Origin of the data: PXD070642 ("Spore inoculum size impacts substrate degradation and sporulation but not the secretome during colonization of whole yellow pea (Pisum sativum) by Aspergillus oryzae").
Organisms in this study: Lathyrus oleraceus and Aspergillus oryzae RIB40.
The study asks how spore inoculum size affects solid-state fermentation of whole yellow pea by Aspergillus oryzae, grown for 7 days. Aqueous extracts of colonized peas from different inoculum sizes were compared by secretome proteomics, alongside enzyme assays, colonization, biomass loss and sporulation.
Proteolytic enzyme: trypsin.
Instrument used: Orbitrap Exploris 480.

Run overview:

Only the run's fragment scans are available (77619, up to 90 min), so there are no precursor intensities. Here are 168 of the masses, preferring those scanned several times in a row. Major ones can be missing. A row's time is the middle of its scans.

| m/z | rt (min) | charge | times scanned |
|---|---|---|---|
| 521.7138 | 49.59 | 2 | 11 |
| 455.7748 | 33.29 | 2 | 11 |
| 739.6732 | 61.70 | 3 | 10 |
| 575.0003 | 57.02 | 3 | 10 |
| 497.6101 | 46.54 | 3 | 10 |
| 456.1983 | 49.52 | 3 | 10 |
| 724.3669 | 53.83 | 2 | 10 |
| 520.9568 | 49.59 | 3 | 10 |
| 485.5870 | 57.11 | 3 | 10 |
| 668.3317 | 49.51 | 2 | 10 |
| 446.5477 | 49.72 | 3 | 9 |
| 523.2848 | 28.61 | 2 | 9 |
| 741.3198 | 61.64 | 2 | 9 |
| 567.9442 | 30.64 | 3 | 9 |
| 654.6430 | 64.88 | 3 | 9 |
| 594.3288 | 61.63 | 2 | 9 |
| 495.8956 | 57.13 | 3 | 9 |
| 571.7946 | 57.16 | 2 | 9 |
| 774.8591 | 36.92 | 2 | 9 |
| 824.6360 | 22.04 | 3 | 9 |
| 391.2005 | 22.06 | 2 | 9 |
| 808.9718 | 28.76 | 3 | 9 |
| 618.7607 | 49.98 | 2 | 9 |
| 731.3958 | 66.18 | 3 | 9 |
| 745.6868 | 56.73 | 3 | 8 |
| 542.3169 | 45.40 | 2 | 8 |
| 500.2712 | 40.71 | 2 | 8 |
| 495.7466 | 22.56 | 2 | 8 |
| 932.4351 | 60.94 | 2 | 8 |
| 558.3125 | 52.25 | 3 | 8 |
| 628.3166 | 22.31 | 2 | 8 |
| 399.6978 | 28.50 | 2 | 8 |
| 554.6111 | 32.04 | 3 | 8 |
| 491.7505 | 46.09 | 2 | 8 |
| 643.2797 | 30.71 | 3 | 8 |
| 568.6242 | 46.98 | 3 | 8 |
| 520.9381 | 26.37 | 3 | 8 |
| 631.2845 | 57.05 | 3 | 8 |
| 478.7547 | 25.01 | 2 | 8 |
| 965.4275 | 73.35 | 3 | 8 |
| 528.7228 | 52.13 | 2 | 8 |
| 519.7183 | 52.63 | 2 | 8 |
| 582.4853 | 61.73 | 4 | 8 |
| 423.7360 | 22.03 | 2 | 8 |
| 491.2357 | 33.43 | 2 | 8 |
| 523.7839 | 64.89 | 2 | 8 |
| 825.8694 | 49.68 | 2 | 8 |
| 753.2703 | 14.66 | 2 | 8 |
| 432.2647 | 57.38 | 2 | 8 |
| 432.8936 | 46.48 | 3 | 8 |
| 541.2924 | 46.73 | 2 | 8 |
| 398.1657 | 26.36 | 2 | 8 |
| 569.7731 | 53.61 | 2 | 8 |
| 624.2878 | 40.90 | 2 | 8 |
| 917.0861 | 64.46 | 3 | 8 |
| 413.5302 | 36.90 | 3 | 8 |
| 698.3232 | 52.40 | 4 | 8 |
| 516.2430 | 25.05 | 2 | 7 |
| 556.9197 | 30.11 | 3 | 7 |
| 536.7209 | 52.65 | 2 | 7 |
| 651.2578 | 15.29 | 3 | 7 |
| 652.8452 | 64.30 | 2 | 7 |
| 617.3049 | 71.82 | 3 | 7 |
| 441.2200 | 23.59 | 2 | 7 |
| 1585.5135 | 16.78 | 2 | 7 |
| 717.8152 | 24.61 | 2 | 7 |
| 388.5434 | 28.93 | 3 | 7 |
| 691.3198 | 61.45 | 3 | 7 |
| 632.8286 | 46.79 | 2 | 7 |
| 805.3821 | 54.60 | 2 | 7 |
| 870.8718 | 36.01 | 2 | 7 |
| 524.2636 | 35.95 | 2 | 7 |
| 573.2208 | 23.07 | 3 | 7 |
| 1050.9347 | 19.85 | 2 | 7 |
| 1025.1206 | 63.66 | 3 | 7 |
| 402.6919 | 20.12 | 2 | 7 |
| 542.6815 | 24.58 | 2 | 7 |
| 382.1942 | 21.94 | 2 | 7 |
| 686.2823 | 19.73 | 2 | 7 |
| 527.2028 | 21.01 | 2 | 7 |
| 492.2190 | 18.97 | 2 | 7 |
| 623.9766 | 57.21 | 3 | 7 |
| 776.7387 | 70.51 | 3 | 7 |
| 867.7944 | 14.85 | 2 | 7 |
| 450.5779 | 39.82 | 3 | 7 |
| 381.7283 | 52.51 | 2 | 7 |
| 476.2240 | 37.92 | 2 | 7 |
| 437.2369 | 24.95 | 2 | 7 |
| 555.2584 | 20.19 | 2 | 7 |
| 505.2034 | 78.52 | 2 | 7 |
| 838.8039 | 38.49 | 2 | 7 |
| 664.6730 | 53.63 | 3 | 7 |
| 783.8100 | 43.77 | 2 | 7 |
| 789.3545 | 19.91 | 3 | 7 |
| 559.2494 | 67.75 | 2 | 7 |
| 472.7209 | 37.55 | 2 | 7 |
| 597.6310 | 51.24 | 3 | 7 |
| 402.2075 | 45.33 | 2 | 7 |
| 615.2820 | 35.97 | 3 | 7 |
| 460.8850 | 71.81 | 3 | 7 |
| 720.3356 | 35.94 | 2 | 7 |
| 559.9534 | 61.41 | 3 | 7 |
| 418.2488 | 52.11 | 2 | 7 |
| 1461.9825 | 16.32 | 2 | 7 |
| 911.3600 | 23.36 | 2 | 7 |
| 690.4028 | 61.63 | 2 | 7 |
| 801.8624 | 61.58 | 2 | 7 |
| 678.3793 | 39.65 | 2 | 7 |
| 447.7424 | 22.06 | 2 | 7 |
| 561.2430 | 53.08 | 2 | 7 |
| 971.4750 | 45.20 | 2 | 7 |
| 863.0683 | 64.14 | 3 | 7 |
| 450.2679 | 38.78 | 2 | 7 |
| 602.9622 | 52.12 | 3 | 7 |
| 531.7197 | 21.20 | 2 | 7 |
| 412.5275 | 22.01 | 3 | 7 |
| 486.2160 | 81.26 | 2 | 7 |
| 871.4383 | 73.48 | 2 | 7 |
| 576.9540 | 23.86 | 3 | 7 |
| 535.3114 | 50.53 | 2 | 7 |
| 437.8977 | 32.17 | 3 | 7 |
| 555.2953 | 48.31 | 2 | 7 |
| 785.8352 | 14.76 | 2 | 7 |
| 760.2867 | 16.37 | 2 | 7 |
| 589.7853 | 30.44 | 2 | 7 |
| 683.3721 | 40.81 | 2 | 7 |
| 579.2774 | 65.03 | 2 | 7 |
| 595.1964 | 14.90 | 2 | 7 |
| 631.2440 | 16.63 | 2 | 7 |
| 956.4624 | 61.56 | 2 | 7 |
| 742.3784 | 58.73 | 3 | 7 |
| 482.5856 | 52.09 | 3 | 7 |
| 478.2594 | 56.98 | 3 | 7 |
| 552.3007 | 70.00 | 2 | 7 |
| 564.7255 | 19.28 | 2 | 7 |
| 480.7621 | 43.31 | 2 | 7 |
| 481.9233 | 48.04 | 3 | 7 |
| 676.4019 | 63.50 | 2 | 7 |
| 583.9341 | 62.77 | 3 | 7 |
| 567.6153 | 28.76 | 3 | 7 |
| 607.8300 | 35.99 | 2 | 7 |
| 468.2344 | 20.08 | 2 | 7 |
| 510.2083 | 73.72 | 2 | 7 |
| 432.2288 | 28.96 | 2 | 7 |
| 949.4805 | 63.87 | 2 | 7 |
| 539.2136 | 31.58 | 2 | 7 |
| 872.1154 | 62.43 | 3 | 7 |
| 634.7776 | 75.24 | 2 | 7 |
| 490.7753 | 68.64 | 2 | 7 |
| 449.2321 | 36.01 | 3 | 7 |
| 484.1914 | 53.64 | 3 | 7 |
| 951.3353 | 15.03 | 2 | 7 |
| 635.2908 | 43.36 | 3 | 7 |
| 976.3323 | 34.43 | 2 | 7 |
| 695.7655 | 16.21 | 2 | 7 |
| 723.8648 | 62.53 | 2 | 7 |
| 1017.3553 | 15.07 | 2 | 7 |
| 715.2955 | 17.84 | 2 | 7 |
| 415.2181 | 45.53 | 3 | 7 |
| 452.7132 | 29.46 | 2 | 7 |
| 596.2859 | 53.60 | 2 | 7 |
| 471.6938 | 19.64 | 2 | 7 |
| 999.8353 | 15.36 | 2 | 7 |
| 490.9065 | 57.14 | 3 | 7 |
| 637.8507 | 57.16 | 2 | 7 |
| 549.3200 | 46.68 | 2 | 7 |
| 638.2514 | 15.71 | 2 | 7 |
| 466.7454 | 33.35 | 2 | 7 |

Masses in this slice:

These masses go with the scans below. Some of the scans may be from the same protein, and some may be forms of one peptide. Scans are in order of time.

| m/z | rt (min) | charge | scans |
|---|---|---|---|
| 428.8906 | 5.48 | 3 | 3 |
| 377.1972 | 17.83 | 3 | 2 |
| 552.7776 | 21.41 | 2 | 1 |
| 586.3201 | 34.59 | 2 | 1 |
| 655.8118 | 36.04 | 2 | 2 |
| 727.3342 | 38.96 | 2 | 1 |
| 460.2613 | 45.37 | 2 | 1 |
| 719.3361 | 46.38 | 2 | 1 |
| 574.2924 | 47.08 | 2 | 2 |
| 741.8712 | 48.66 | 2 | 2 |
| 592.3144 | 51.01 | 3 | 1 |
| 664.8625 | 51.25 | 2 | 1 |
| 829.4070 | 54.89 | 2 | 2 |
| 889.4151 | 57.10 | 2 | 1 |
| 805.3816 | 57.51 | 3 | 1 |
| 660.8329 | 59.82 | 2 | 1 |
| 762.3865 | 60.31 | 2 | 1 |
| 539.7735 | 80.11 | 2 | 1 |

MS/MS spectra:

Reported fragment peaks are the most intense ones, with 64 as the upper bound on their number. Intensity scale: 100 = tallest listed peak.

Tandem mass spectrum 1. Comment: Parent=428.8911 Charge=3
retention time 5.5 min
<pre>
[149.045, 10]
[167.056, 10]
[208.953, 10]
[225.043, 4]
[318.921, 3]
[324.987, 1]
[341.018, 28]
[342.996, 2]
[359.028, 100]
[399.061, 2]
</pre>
Fragment matches: -
Peptide: not identified

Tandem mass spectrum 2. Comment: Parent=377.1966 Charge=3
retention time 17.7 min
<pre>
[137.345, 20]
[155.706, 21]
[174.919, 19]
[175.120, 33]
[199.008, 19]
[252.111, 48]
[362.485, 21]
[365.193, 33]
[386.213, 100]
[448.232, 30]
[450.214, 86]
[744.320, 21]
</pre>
Fragment matches:
  386.213 y(3)-64
  450.214 y(3)
  252.111 b(2)
  175.120 y(1)
  365.193 b(3)
  448.232 b(4)-18
Peptide: NHITTIM[Oxidation]QR (98%)
From: Endo-1,4-beta-xylanase F1 (xynF1, O94163)

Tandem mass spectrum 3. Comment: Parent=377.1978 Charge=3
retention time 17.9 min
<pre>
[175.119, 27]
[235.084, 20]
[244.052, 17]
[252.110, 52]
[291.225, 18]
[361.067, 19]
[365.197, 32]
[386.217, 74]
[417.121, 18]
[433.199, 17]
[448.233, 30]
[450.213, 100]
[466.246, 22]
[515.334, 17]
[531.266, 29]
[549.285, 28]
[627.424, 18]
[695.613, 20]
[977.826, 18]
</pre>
The same precursor as scan 2 and at about the same time. Recurring here: that scan's b(2), b(3), y(1) and y(3).
Fragment matches:
  450.213 y(3)
  386.217 y(3)-64
  252.110 b(2)
  365.197 b(3)
  448.233 b(4)-18
  549.285 b(5)-18
  175.119 y(1)
  466.246 b(4)
  235.084 b(2)-17
Peptide: NHITTIM[Oxidation]QR (85%); alternatively anything else (15%)
From: Endo-1,4-beta-xylanase F1 (xynF1, O94163)

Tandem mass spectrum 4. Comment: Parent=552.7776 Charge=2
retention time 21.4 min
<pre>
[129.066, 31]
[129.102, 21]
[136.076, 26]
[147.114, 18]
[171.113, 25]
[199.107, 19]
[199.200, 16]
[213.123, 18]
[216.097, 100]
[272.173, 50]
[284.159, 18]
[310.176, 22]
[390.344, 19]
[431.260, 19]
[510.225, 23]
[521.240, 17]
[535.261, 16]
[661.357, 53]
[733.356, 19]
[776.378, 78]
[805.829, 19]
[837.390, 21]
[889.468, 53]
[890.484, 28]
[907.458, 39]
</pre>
Fragment matches:
  216.097 b(2)
  776.378 y(7)
  661.357 y(6)
  889.468 y(8)
  129.102 y(1)-18
  431.260 y(4)
  147.114 y(1)
Peptide: TNLDTEGQVK (90%)
From: Dihydrolipoyl dehydrogenase (AO090011000486, Q2U0D3)

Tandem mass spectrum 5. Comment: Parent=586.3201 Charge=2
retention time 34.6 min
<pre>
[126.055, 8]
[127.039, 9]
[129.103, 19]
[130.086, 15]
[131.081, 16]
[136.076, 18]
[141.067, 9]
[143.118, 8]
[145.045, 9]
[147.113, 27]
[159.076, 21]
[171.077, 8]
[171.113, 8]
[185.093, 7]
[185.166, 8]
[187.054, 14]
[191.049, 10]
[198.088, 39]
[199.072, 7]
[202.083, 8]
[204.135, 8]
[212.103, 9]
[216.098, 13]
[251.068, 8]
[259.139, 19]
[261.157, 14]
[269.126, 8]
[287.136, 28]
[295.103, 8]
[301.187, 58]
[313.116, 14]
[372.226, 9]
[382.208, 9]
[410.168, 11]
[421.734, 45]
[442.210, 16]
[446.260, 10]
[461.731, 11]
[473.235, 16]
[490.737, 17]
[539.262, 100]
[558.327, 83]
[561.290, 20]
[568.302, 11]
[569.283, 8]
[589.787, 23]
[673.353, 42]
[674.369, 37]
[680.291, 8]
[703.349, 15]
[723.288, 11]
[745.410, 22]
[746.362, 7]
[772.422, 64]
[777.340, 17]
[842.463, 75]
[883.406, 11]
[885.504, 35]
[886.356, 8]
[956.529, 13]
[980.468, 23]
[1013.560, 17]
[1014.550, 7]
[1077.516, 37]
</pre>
Fragment matches:
  558.327 y(5)
  772.422 y(7)
  673.353 y(6)
  198.088 b(3)-18
  885.504 y(8)
  287.136 b(4)
  147.113 y(1)
  159.076 b(2)
  129.103 y(1)-18
  259.139 a(4)
  1013.560 y(10)
  131.081 a(2)
  130.086 y(1)-17
  216.098 b(3)
  382.208 b(5)-18
  141.067 b(2)-18
  269.126 b(4)-18
Peptide: GTGALVDPNTVK (99%)
From: Dihydrolipoyl dehydrogenase (AO090011000486, Q2U0D3)
Probably co-isolated: ESNPALDEGLK, 2+, precursor 586.79. Ions: y(4) 446.260, y(5) 561.290, y(6) 674.369, y(7) 745.410, y(8) 842.463

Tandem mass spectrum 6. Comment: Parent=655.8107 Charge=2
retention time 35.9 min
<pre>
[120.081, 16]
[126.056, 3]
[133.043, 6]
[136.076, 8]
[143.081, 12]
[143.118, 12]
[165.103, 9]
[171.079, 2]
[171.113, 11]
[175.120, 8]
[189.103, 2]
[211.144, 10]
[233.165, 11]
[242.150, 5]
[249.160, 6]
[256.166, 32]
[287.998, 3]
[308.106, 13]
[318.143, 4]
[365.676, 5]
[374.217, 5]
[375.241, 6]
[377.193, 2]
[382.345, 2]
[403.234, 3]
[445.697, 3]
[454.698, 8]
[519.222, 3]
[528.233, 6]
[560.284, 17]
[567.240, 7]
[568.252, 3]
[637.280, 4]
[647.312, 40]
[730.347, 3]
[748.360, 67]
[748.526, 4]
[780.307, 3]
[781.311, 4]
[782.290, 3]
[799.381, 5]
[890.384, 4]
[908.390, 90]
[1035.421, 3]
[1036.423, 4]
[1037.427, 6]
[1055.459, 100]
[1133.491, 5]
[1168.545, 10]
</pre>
Fragment matches:
  1055.459 y(9)
  908.390 y(8)
  748.360 y(7)
  647.312 y(6)
  256.166 b(3)
  560.284 y(5)
  120.081 Imm-F
  308.106 internal FC[Carbamidomethyl]
  143.081 b(2)
  1168.545 y(10)
  175.120 y(1)
  454.698 y(8)(2+)
  133.043 Imm-C(cam)
  375.241 a(4)
  528.233 y(9)(2+)
  374.217 y(3)
  365.676 y(7)-18(2+)
  890.384 y(8)-18
  403.234 b(4)
  730.347 y(7)-18
  445.697 y(8)-18(2+)
Peptide: AAIFC[Carbamidomethyl]TSGEQAR (99%)
From: DNA, SC010 (AO090010000090, Q2TXM1)

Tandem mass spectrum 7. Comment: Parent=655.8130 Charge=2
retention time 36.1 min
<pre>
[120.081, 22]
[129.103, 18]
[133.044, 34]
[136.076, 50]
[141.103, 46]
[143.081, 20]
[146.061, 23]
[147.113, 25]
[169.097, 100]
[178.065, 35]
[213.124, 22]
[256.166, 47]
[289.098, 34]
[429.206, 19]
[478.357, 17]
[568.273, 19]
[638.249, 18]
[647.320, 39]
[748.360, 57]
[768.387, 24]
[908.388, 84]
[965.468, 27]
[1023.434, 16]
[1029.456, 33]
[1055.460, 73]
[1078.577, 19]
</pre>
Same precursor as scan 6 and at about the same time. Recurring here: that scan's b(2), b(3), y(6), y(7), y(8) and y(9).
Fragment matches:
  908.388 y(8)
  1055.460 y(9)
  748.360 y(7)
  256.166 b(3)
  647.320 y(6)
  133.044 Imm-C(cam)
  120.081 Imm-F
  143.081 b(2)
Peptide: AAIFC[Carbamidomethyl]TSGEQAR (90%)
From: DNA, SC010 (AO090010000090, Q2TXM1)

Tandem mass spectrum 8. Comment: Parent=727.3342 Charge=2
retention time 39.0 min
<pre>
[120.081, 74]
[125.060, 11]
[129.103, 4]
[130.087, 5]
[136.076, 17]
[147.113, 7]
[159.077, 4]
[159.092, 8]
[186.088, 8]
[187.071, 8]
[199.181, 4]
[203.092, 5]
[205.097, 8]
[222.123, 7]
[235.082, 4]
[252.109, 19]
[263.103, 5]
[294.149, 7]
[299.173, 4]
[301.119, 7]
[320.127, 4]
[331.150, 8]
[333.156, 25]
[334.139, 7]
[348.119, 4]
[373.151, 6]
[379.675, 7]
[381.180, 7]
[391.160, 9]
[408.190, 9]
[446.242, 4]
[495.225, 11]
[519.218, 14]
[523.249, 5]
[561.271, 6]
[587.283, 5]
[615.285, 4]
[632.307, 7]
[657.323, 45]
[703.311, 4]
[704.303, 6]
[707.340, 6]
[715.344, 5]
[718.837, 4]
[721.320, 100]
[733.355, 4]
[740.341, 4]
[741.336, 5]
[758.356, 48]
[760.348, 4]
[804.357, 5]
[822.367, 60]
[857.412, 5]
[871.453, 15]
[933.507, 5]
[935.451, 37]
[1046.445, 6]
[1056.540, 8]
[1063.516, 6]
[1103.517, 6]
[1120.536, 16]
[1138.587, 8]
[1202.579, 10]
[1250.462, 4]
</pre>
Fragment matches:
  721.320 y(6)
  120.081 Imm-F
  822.367 y(7)
  657.323 y(6)-64
  935.451 y(8)
  333.156 internal FGQ
  1120.536 y(10)
  871.453 y(8)-64
  519.218 b(5)
  495.225 y(4)
  391.160 b(4)
  205.097 internal FG
  1056.540 y(10)-64
  186.088 internal GQ
  187.071 b(2)
  334.139 b(3)
  381.180 y(3)
  147.113 y(1)
  632.307 b(6)
  294.149 y(2)
  373.151 b(4)-18
  1063.516 y(9)
  704.303 y(6)-17
  1103.517 y(10)-17
  523.249 y(9)-18(2+)
  715.344 b(7)-18
  263.103 internal DF
  804.357 y(7)-18
  130.087 y(1)-17
  733.355 b(7)
  446.242 internal FGQL
  299.173 internal GQL
  129.103 y(1)-18
  320.127 internal DFG
  703.311 y(6)-18
  159.077 a(2)
  615.285 b(6)-17
Peptide: ADFGQLTPENSM[Oxidation]K (99%)
From: Endo-1,4-beta-xylanase F1 (xynF1, O94163) (or a close relative)

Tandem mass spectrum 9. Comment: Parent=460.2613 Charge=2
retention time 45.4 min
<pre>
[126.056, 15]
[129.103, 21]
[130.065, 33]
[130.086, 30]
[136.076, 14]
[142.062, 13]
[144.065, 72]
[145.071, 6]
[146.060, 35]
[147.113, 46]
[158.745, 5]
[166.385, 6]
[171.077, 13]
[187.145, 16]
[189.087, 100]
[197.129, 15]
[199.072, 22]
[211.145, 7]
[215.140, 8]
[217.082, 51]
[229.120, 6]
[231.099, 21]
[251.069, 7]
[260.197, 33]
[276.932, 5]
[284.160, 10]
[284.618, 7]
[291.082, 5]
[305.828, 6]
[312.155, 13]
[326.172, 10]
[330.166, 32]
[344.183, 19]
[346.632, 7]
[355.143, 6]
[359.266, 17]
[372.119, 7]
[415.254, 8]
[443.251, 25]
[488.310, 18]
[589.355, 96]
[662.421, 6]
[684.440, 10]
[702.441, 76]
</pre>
Fragment matches:
  189.087 a(2)
  589.355 y(5)
  702.441 y(6)
  217.082 b(2)
  147.113 y(1)
  260.197 y(2)
  330.166 b(3)
  130.086 y(1)-17
  443.251 internal LTEV
  199.072 b(2)-18
  231.099 internal TE
  129.103 y(1)-18
  344.183 internal LTE
  488.310 y(4)
  359.266 y(3)
  187.145 internal TL-28
  197.129 internal TL-18
  312.155 b(3)-18
  326.172 internal LTE-18
  215.140 internal TL
  229.120 internal EV
Peptide: DTLTEVIK with an M+1 precursor (99%)
From: Endo-1,4-beta-xylanase F1 (xynF1, O94163)

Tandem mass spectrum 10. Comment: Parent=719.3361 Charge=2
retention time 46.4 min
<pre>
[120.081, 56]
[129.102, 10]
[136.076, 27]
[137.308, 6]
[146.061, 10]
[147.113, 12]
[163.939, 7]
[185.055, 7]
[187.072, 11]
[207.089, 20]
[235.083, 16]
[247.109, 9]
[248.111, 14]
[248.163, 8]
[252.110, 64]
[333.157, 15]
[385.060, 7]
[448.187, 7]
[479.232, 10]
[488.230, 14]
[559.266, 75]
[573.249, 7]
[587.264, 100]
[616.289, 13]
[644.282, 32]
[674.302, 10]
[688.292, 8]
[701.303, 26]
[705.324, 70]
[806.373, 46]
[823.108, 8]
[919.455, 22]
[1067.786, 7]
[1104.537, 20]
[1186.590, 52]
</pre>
Compared with scan 8, the neutral mass is about 16.00 Da lighter. The peaks in common include that scan's b(2) and y(1). Shifted by that mass: that scan's y(4) to 479.232, y(6) to 705.324, y(7) to 806.373, y(8) to 919.455, y(10) to 1104.537.
Fragment matches:
  705.324 y(6)
  120.081 Imm-F
  806.373 y(7)
  919.455 y(8)
  1104.537 y(10)
  333.157 internal FGQ
  147.113 y(1)
  187.072 b(2)
  129.102 y(1)-18
  479.232 y(4)
  688.292 y(6)-17
Peptide: ADFGQLTPENSMK (99%)
From: Endo-1,4-beta-xylanase F1 (xynF1, O94163) (or a close relative)

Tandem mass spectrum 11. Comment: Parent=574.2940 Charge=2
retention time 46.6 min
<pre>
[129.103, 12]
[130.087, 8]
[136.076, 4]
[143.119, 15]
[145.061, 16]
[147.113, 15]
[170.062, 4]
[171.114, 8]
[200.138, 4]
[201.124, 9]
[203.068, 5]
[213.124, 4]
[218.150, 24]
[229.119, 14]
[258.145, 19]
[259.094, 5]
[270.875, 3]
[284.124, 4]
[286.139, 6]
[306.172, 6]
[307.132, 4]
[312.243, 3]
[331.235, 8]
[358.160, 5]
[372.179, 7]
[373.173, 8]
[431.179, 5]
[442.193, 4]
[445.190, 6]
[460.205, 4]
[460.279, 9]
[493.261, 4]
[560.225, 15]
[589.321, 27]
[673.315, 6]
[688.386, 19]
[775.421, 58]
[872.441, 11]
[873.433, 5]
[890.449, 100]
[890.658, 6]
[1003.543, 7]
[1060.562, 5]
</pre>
Fragment matches:
  890.449 y(8)
  775.421 y(7)
  589.321 y(5)
  218.150 y(2)
  688.386 y(6)
  258.145 b(3)
  145.061 b(2)
  143.119 internal GL-28
  147.113 y(1)
  229.119 internal LD
  129.103 y(1)-18
  872.441 y(8)-18
  460.279 y(4)
  201.124 y(2)-17
  130.087 y(1)-17
  373.173 b(4)
  171.114 internal GL
  331.235 y(3)
  1003.543 y(9)
  372.179 internal EEI
  286.139 internal GLD
  203.068 internal DS
  259.094 internal EE
  358.160 internal VEE
  1060.562 y(10)
  431.179 internal DSVE
  460.205 b(5)
  493.261 y(9)-18(2+)
  200.138 y(2)-18
  442.193 b(5)-18
Peptide: SGLDSVEEIAK (99%)
From: DNA, SC010 (AO090010000090, Q2TXM1)

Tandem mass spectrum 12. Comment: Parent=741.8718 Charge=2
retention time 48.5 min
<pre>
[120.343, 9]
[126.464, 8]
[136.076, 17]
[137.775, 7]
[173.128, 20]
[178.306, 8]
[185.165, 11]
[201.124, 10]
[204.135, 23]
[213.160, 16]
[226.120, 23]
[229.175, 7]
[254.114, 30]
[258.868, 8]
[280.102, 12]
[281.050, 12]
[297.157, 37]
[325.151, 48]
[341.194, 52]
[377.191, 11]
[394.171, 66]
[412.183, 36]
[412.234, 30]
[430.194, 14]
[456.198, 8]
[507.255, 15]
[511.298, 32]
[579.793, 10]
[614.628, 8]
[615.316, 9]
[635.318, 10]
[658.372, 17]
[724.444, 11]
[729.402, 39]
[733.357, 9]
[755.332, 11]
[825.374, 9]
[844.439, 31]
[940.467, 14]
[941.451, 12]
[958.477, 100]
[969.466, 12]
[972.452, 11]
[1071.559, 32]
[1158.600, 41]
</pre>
Fragment matches:
  958.477 y(9)
  394.171 b(5)-18
  341.194 y(3)
  325.151 b(4)
  1158.600 y(11)
  729.402 y(7)
  297.157 a(4)
  412.183 b(5)
  1071.559 y(10)
  511.298 y(5)
  844.439 y(8)
  254.114 b(3)
  412.234 y(4)
  204.135 y(2)
  226.120 a(3)
  173.128 internal SI-28
  658.372 y(6)
  507.255 b(6)-18
  430.194 internal SIND
  940.467 y(9)-18
  941.451 y(9)-17
  972.452 b(10)
  201.124 internal SI
  579.793 y(11)(2+)
  733.357 precursor-17(2+)
  825.374 b(9)
  615.316 y(12)(2+)
Peptide: [Gln->pyro-Glu]-QAAASINDAFVAHGK (99%)
From: Endo-1,4-beta-xylanase F1 (xynF1, O94163)

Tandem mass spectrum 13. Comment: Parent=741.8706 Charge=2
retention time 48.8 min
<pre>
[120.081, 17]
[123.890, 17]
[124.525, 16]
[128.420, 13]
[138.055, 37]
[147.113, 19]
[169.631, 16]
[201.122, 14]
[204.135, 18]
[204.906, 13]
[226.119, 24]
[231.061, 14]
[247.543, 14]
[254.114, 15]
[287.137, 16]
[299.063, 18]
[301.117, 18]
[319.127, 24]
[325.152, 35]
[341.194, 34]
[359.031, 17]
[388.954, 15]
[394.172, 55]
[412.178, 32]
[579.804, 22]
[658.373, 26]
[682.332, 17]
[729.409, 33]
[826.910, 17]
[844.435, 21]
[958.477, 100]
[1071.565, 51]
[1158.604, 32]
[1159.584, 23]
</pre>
The same precursor as scan 12 and at about the same time. The peaks in common include scan 12's y(3), y(6), y(7), y(8), y(9), y(10), y(11) and y(11)(2+).
Fragment matches:
  958.477 y(9)
  394.172 b(5)-18
  1071.565 y(10)
  325.152 b(4)
  341.194 y(3)
  729.409 y(7)
  412.178 b(5)
  1158.604 y(11)
  658.373 y(6)
  226.119 a(3)
  579.804 y(11)(2+)
  844.435 y(8)
  147.113 y(1)
  204.135 y(2)
  301.117 internal NDA
  120.081 Imm-F
  254.114 b(3)
  201.122 internal SI
Peptide: [Gln->pyro-Glu]-QAAASINDAFVAHGK (99%)
From: Endo-1,4-beta-xylanase F1 (xynF1, O94163)

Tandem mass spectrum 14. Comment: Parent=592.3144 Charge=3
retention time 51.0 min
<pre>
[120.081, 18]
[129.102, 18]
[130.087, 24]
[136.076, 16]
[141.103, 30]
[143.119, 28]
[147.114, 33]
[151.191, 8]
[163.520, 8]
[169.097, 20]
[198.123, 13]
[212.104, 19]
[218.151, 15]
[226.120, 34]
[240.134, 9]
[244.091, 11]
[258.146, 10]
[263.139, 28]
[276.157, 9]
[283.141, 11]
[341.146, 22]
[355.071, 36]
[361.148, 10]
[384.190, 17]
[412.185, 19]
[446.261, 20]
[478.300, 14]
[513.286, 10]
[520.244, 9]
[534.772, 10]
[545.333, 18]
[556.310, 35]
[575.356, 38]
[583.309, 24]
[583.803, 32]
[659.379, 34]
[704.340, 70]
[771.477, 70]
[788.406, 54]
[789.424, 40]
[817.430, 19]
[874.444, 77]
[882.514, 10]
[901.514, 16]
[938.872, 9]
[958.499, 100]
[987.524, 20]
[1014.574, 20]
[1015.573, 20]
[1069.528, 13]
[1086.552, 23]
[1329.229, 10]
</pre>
Fragment matches:
  874.444 b(8)
  704.340 b(6)
  788.406 y(7)
  556.310 y(11)-17(2+)
  659.379 y(6)
  147.114 y(1)
  130.087 y(1)-17
  446.261 y(4)
  987.524 b(9)
  817.430 b(7)
  129.102 y(1)-18
  545.333 y(5)
  136.076 Imm-Y
  901.514 y(8)
  258.146 y(2)-18
  276.157 y(2)
Peptide: RPYTEGLGLENVGIEK (99%)
From: Dihydrolipoyl dehydrogenase (AO090011000486, Q2U0D3)
Probably co-isolated: APNEPVPFIAK, 2+, precursor 591.83. Ions: b(2) 169.097, y(2) 218.151, b(3) 283.141, b(4) 412.185, y(5) 575.356, y(7) 771.477, y(9) 1014.574

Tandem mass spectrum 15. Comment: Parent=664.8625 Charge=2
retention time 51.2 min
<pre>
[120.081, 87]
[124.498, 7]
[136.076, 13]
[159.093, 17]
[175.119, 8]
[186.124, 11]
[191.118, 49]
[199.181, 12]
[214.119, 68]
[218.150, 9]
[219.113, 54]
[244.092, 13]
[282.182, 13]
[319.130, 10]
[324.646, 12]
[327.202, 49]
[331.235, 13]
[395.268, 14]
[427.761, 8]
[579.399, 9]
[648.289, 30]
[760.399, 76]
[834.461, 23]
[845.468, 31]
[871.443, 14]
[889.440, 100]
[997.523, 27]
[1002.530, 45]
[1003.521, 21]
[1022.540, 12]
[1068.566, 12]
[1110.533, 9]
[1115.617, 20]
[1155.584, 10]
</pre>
Fragment matches:
  889.440 y(8)
  760.399 y(7)
  214.119 b(2)
  327.202 b(3)
  1002.530 y(9)
  1115.617 y(10)
  871.443 y(8)-18
  244.092 internal EGG
  186.124 a(2)
  175.119 y(1)
Peptide: VNLLEGGEQTLR (90%)
From: Dihydrolipoyl dehydrogenase (AO090011000486, Q2U0D3)

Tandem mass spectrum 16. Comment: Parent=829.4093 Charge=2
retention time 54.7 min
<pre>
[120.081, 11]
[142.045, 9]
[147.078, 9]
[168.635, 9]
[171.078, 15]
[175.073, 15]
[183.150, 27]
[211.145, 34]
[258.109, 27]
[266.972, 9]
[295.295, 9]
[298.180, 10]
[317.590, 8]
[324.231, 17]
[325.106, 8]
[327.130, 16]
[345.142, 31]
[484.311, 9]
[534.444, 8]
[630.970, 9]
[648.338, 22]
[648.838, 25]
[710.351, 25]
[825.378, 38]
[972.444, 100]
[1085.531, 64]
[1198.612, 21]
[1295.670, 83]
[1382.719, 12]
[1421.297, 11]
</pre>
Fragment matches:
  972.444 y(8)
  1295.670 y(11)
  1085.531 y(9)
  825.378 y(7)
  211.145 internal PL
  345.142 b(4)-18
  258.109 b(3)-18
  183.150 internal PL-28
  710.351 y(6)
  648.838 y(11)(2+) isotope
  648.338 y(11)(2+)
  1198.612 y(10)
  324.231 internal PLL
  175.073 b(2)
  120.081 Imm-F
  298.180 internal SPL
  147.078 a(2)
Peptide: SSTSPLLFDSNYQAK (99%)
From: Endo-1,4-beta-xylanase F1 (xynF1, O94163)

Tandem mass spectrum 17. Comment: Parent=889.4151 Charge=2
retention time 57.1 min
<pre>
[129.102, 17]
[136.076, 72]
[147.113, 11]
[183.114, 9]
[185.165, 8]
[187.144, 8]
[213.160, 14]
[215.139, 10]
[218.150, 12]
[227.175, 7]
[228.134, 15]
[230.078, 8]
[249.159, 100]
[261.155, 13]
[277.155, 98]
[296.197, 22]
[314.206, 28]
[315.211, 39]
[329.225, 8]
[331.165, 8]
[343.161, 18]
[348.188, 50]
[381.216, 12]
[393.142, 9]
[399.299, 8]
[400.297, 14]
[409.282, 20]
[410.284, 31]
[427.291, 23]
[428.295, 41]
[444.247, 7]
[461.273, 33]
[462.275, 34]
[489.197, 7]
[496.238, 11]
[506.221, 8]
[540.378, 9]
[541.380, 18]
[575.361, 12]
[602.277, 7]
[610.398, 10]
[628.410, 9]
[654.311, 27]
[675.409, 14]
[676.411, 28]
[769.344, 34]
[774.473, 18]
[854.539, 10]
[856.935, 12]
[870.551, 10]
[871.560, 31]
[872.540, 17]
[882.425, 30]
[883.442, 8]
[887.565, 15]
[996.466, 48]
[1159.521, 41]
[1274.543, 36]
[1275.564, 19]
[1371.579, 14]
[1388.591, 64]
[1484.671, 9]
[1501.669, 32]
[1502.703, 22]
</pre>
Fragment matches:
  249.159 a(2)
  277.155 b(2)
  136.076 Imm-Y
  1388.591 y(12)
  996.466 y(9)
  1159.521 y(10)
  1274.543 y(11)
  769.344 y(7)
  1501.669 y(13)
  882.425 y(8)
  654.311 y(6)
  343.161 internal IND
  129.102 y(1)-18
  228.134 internal IN
  1371.579 y(12)-17
  218.150 y(2)
  381.216 y(3)
  147.113 y(1)
  496.238 y(4)
  393.142 internal NDY
  1484.671 y(13)-17
  506.221 internal YIND
  230.078 internal ND
  602.277 b(5)-17
Peptide: LYINDYNLDSADYAK (99%)
From: Endo-1,4-beta-xylanase F1 (xynF1, O94163)

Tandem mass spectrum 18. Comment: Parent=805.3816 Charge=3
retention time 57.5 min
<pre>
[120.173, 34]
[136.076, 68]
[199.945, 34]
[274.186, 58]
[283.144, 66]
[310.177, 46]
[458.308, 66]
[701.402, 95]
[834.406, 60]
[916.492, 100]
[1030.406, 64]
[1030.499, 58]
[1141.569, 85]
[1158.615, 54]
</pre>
Fragment matches:
  916.492 y(8)
  701.402 y(6)
  1141.569 y(10)-17
  136.076 Imm-Y
  283.144 a(2)
  458.308 y(4)
  1030.406 b(9)
  274.186 y(2)
  1158.615 y(10)
Peptide: YFGTC[Carbamidomethyl]SDQALLQNSQNEAIVR (90%)
From: Endo-1,4-beta-xylanase F1 (xynF1, O94163)

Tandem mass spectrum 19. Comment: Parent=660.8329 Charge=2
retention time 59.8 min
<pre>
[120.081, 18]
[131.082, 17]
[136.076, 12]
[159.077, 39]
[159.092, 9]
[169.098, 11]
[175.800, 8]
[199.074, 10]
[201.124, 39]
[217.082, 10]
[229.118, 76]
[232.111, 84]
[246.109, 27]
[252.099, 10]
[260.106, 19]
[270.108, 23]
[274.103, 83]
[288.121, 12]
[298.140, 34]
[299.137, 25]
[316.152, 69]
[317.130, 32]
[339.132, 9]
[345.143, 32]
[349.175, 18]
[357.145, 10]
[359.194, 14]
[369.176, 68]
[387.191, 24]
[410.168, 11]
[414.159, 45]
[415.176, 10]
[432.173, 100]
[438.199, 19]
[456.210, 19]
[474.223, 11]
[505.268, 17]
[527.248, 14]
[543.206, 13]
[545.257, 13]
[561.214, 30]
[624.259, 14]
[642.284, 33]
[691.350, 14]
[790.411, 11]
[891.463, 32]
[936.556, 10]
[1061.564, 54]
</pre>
Fragment matches:
  232.111 a(2)
  1061.564 y(10)
  317.130 b(3)
  891.463 y(8)
  387.191 y(7)-17(2+)
  260.106 b(2)
  349.175 y(3)
  505.268 y(5)
  691.350 y(6)
  790.411 y(7)
  159.092 Imm-W
Peptide: C[Carbamidomethyl]VGITVWGVSDK (99%)
From: Endo-1,4-beta-xylanase F1 (xynF1, O94163) (or a close relative)

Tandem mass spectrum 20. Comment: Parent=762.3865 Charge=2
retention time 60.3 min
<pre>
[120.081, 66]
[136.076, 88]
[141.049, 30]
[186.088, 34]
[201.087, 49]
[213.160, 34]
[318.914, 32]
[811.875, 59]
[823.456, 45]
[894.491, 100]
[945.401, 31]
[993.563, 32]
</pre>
Fragment matches:
  894.491 y(8)
  136.076 Imm-Y
  201.087 b(2)
  823.456 y(7)
  993.563 y(9)
Peptide: AEEEAVAAVEYITK with an M+1 precursor (90%)
From: Dihydrolipoyl dehydrogenase (AO090011000486, Q2U0D3)

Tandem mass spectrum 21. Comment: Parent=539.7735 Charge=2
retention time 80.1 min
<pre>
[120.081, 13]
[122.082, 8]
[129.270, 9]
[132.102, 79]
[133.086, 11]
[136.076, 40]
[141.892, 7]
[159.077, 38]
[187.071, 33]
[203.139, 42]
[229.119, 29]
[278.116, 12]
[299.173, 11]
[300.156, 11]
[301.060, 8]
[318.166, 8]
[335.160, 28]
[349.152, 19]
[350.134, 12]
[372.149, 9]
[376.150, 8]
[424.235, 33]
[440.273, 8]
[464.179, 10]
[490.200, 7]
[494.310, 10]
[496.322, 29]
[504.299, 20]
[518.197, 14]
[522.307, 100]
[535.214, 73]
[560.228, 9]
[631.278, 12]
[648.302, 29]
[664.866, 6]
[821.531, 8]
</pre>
Fragment matches:
  132.102 y(1)
  535.214 b(5)
  203.139 y(2)
  136.076 Imm-Y
  159.077 a(2)
  187.071 b(2)
  229.119 internal ID
  648.302 b(6)
  349.152 internal AYN
  631.278 b(6)-17
  350.134 b(3)
  278.116 internal YN
  300.156 y(3)-18
  299.173 internal NAI
  464.179 b(4)
  318.166 y(3)
Peptide: DAYNAIIDAL (99%)
From: Endo-1,4-beta-xylanase F1 (xynF1, O94163)

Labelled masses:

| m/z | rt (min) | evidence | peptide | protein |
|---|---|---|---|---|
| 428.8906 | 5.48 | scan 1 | unknown | - |
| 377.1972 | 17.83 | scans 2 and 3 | NHITTIM[Oxidation]QR | xynF1 |
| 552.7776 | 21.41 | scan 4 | TNLDTEGQVK | Dihydrolipoyl dehydrogenase (Q2U0D3) |
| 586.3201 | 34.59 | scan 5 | GTGALVDPNTVK | Dihydrolipoyl dehydrogenase (Q2U0D3) |
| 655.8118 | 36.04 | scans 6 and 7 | AAIFC[Carbamidomethyl]TSGEQAR | DNA, SC010 (Q2TXM1) |
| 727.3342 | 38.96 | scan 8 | ADFGQLTPENSM[Oxidation]K | xynF1 (or a close relative) |
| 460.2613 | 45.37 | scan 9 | DTLTEVIK with an M+1 precursor | xynF1 |
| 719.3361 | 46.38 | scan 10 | ADFGQLTPENSMK | xynF1 (or a close relative) |
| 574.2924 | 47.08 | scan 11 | SGLDSVEEIAK | DNA, SC010 (Q2TXM1) |
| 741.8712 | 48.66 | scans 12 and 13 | [Gln->pyro-Glu]-QAAASINDAFVAHGK | xynF1 |
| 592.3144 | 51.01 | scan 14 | RPYTEGLGLENVGIEK | Dihydrolipoyl dehydrogenase (Q2U0D3) |
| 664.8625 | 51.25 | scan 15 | VNLLEGGEQTLR | Dihydrolipoyl dehydrogenase (Q2U0D3) |
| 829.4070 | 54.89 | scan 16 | SSTSPLLFDSNYQAK | xynF1 |
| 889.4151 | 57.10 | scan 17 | LYINDYNLDSADYAK | xynF1 |
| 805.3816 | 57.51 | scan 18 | YFGTC[Carbamidomethyl]SDQALLQNSQNEAIVR | xynF1 |
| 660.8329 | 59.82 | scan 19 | C[Carbamidomethyl]VGITVWGVSDK | xynF1 (or a close relative) |
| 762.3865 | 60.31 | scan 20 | AEEEAVAAVEYITK with an M+1 precursor | Dihydrolipoyl dehydrogenase (Q2U0D3) |
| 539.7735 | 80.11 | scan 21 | DAYNAIIDAL | xynF1 |

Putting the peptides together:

- Scans 2, 3, 8, 9, 10, 12, 13, 16, 17, 18, 19 and 21: 9 peptides of Endo-1,4-beta-xylanase F1 (xynF1, O94163). These scans cover residues 25-39, 41-74, 126-142, 193-207, 287-298 and 303-327 of its 327 residues. 2 of the peptides could also come from a close relative.
- Scans 4, 5, 14, 15 and 20: 5 peptides of Dihydrolipoyl dehydrogenase (AO090011000486, Q2U0D3). These scans cover residues 157-180, 320-335, 370-383 and 435-444 of its 512 residues.
- Scans 6, 7 and 11: 2 peptides of DNA, SC010 (AO090010000090, Q2TXM1). These scans cover residues 10-20 and 65-76 of its 119 residues.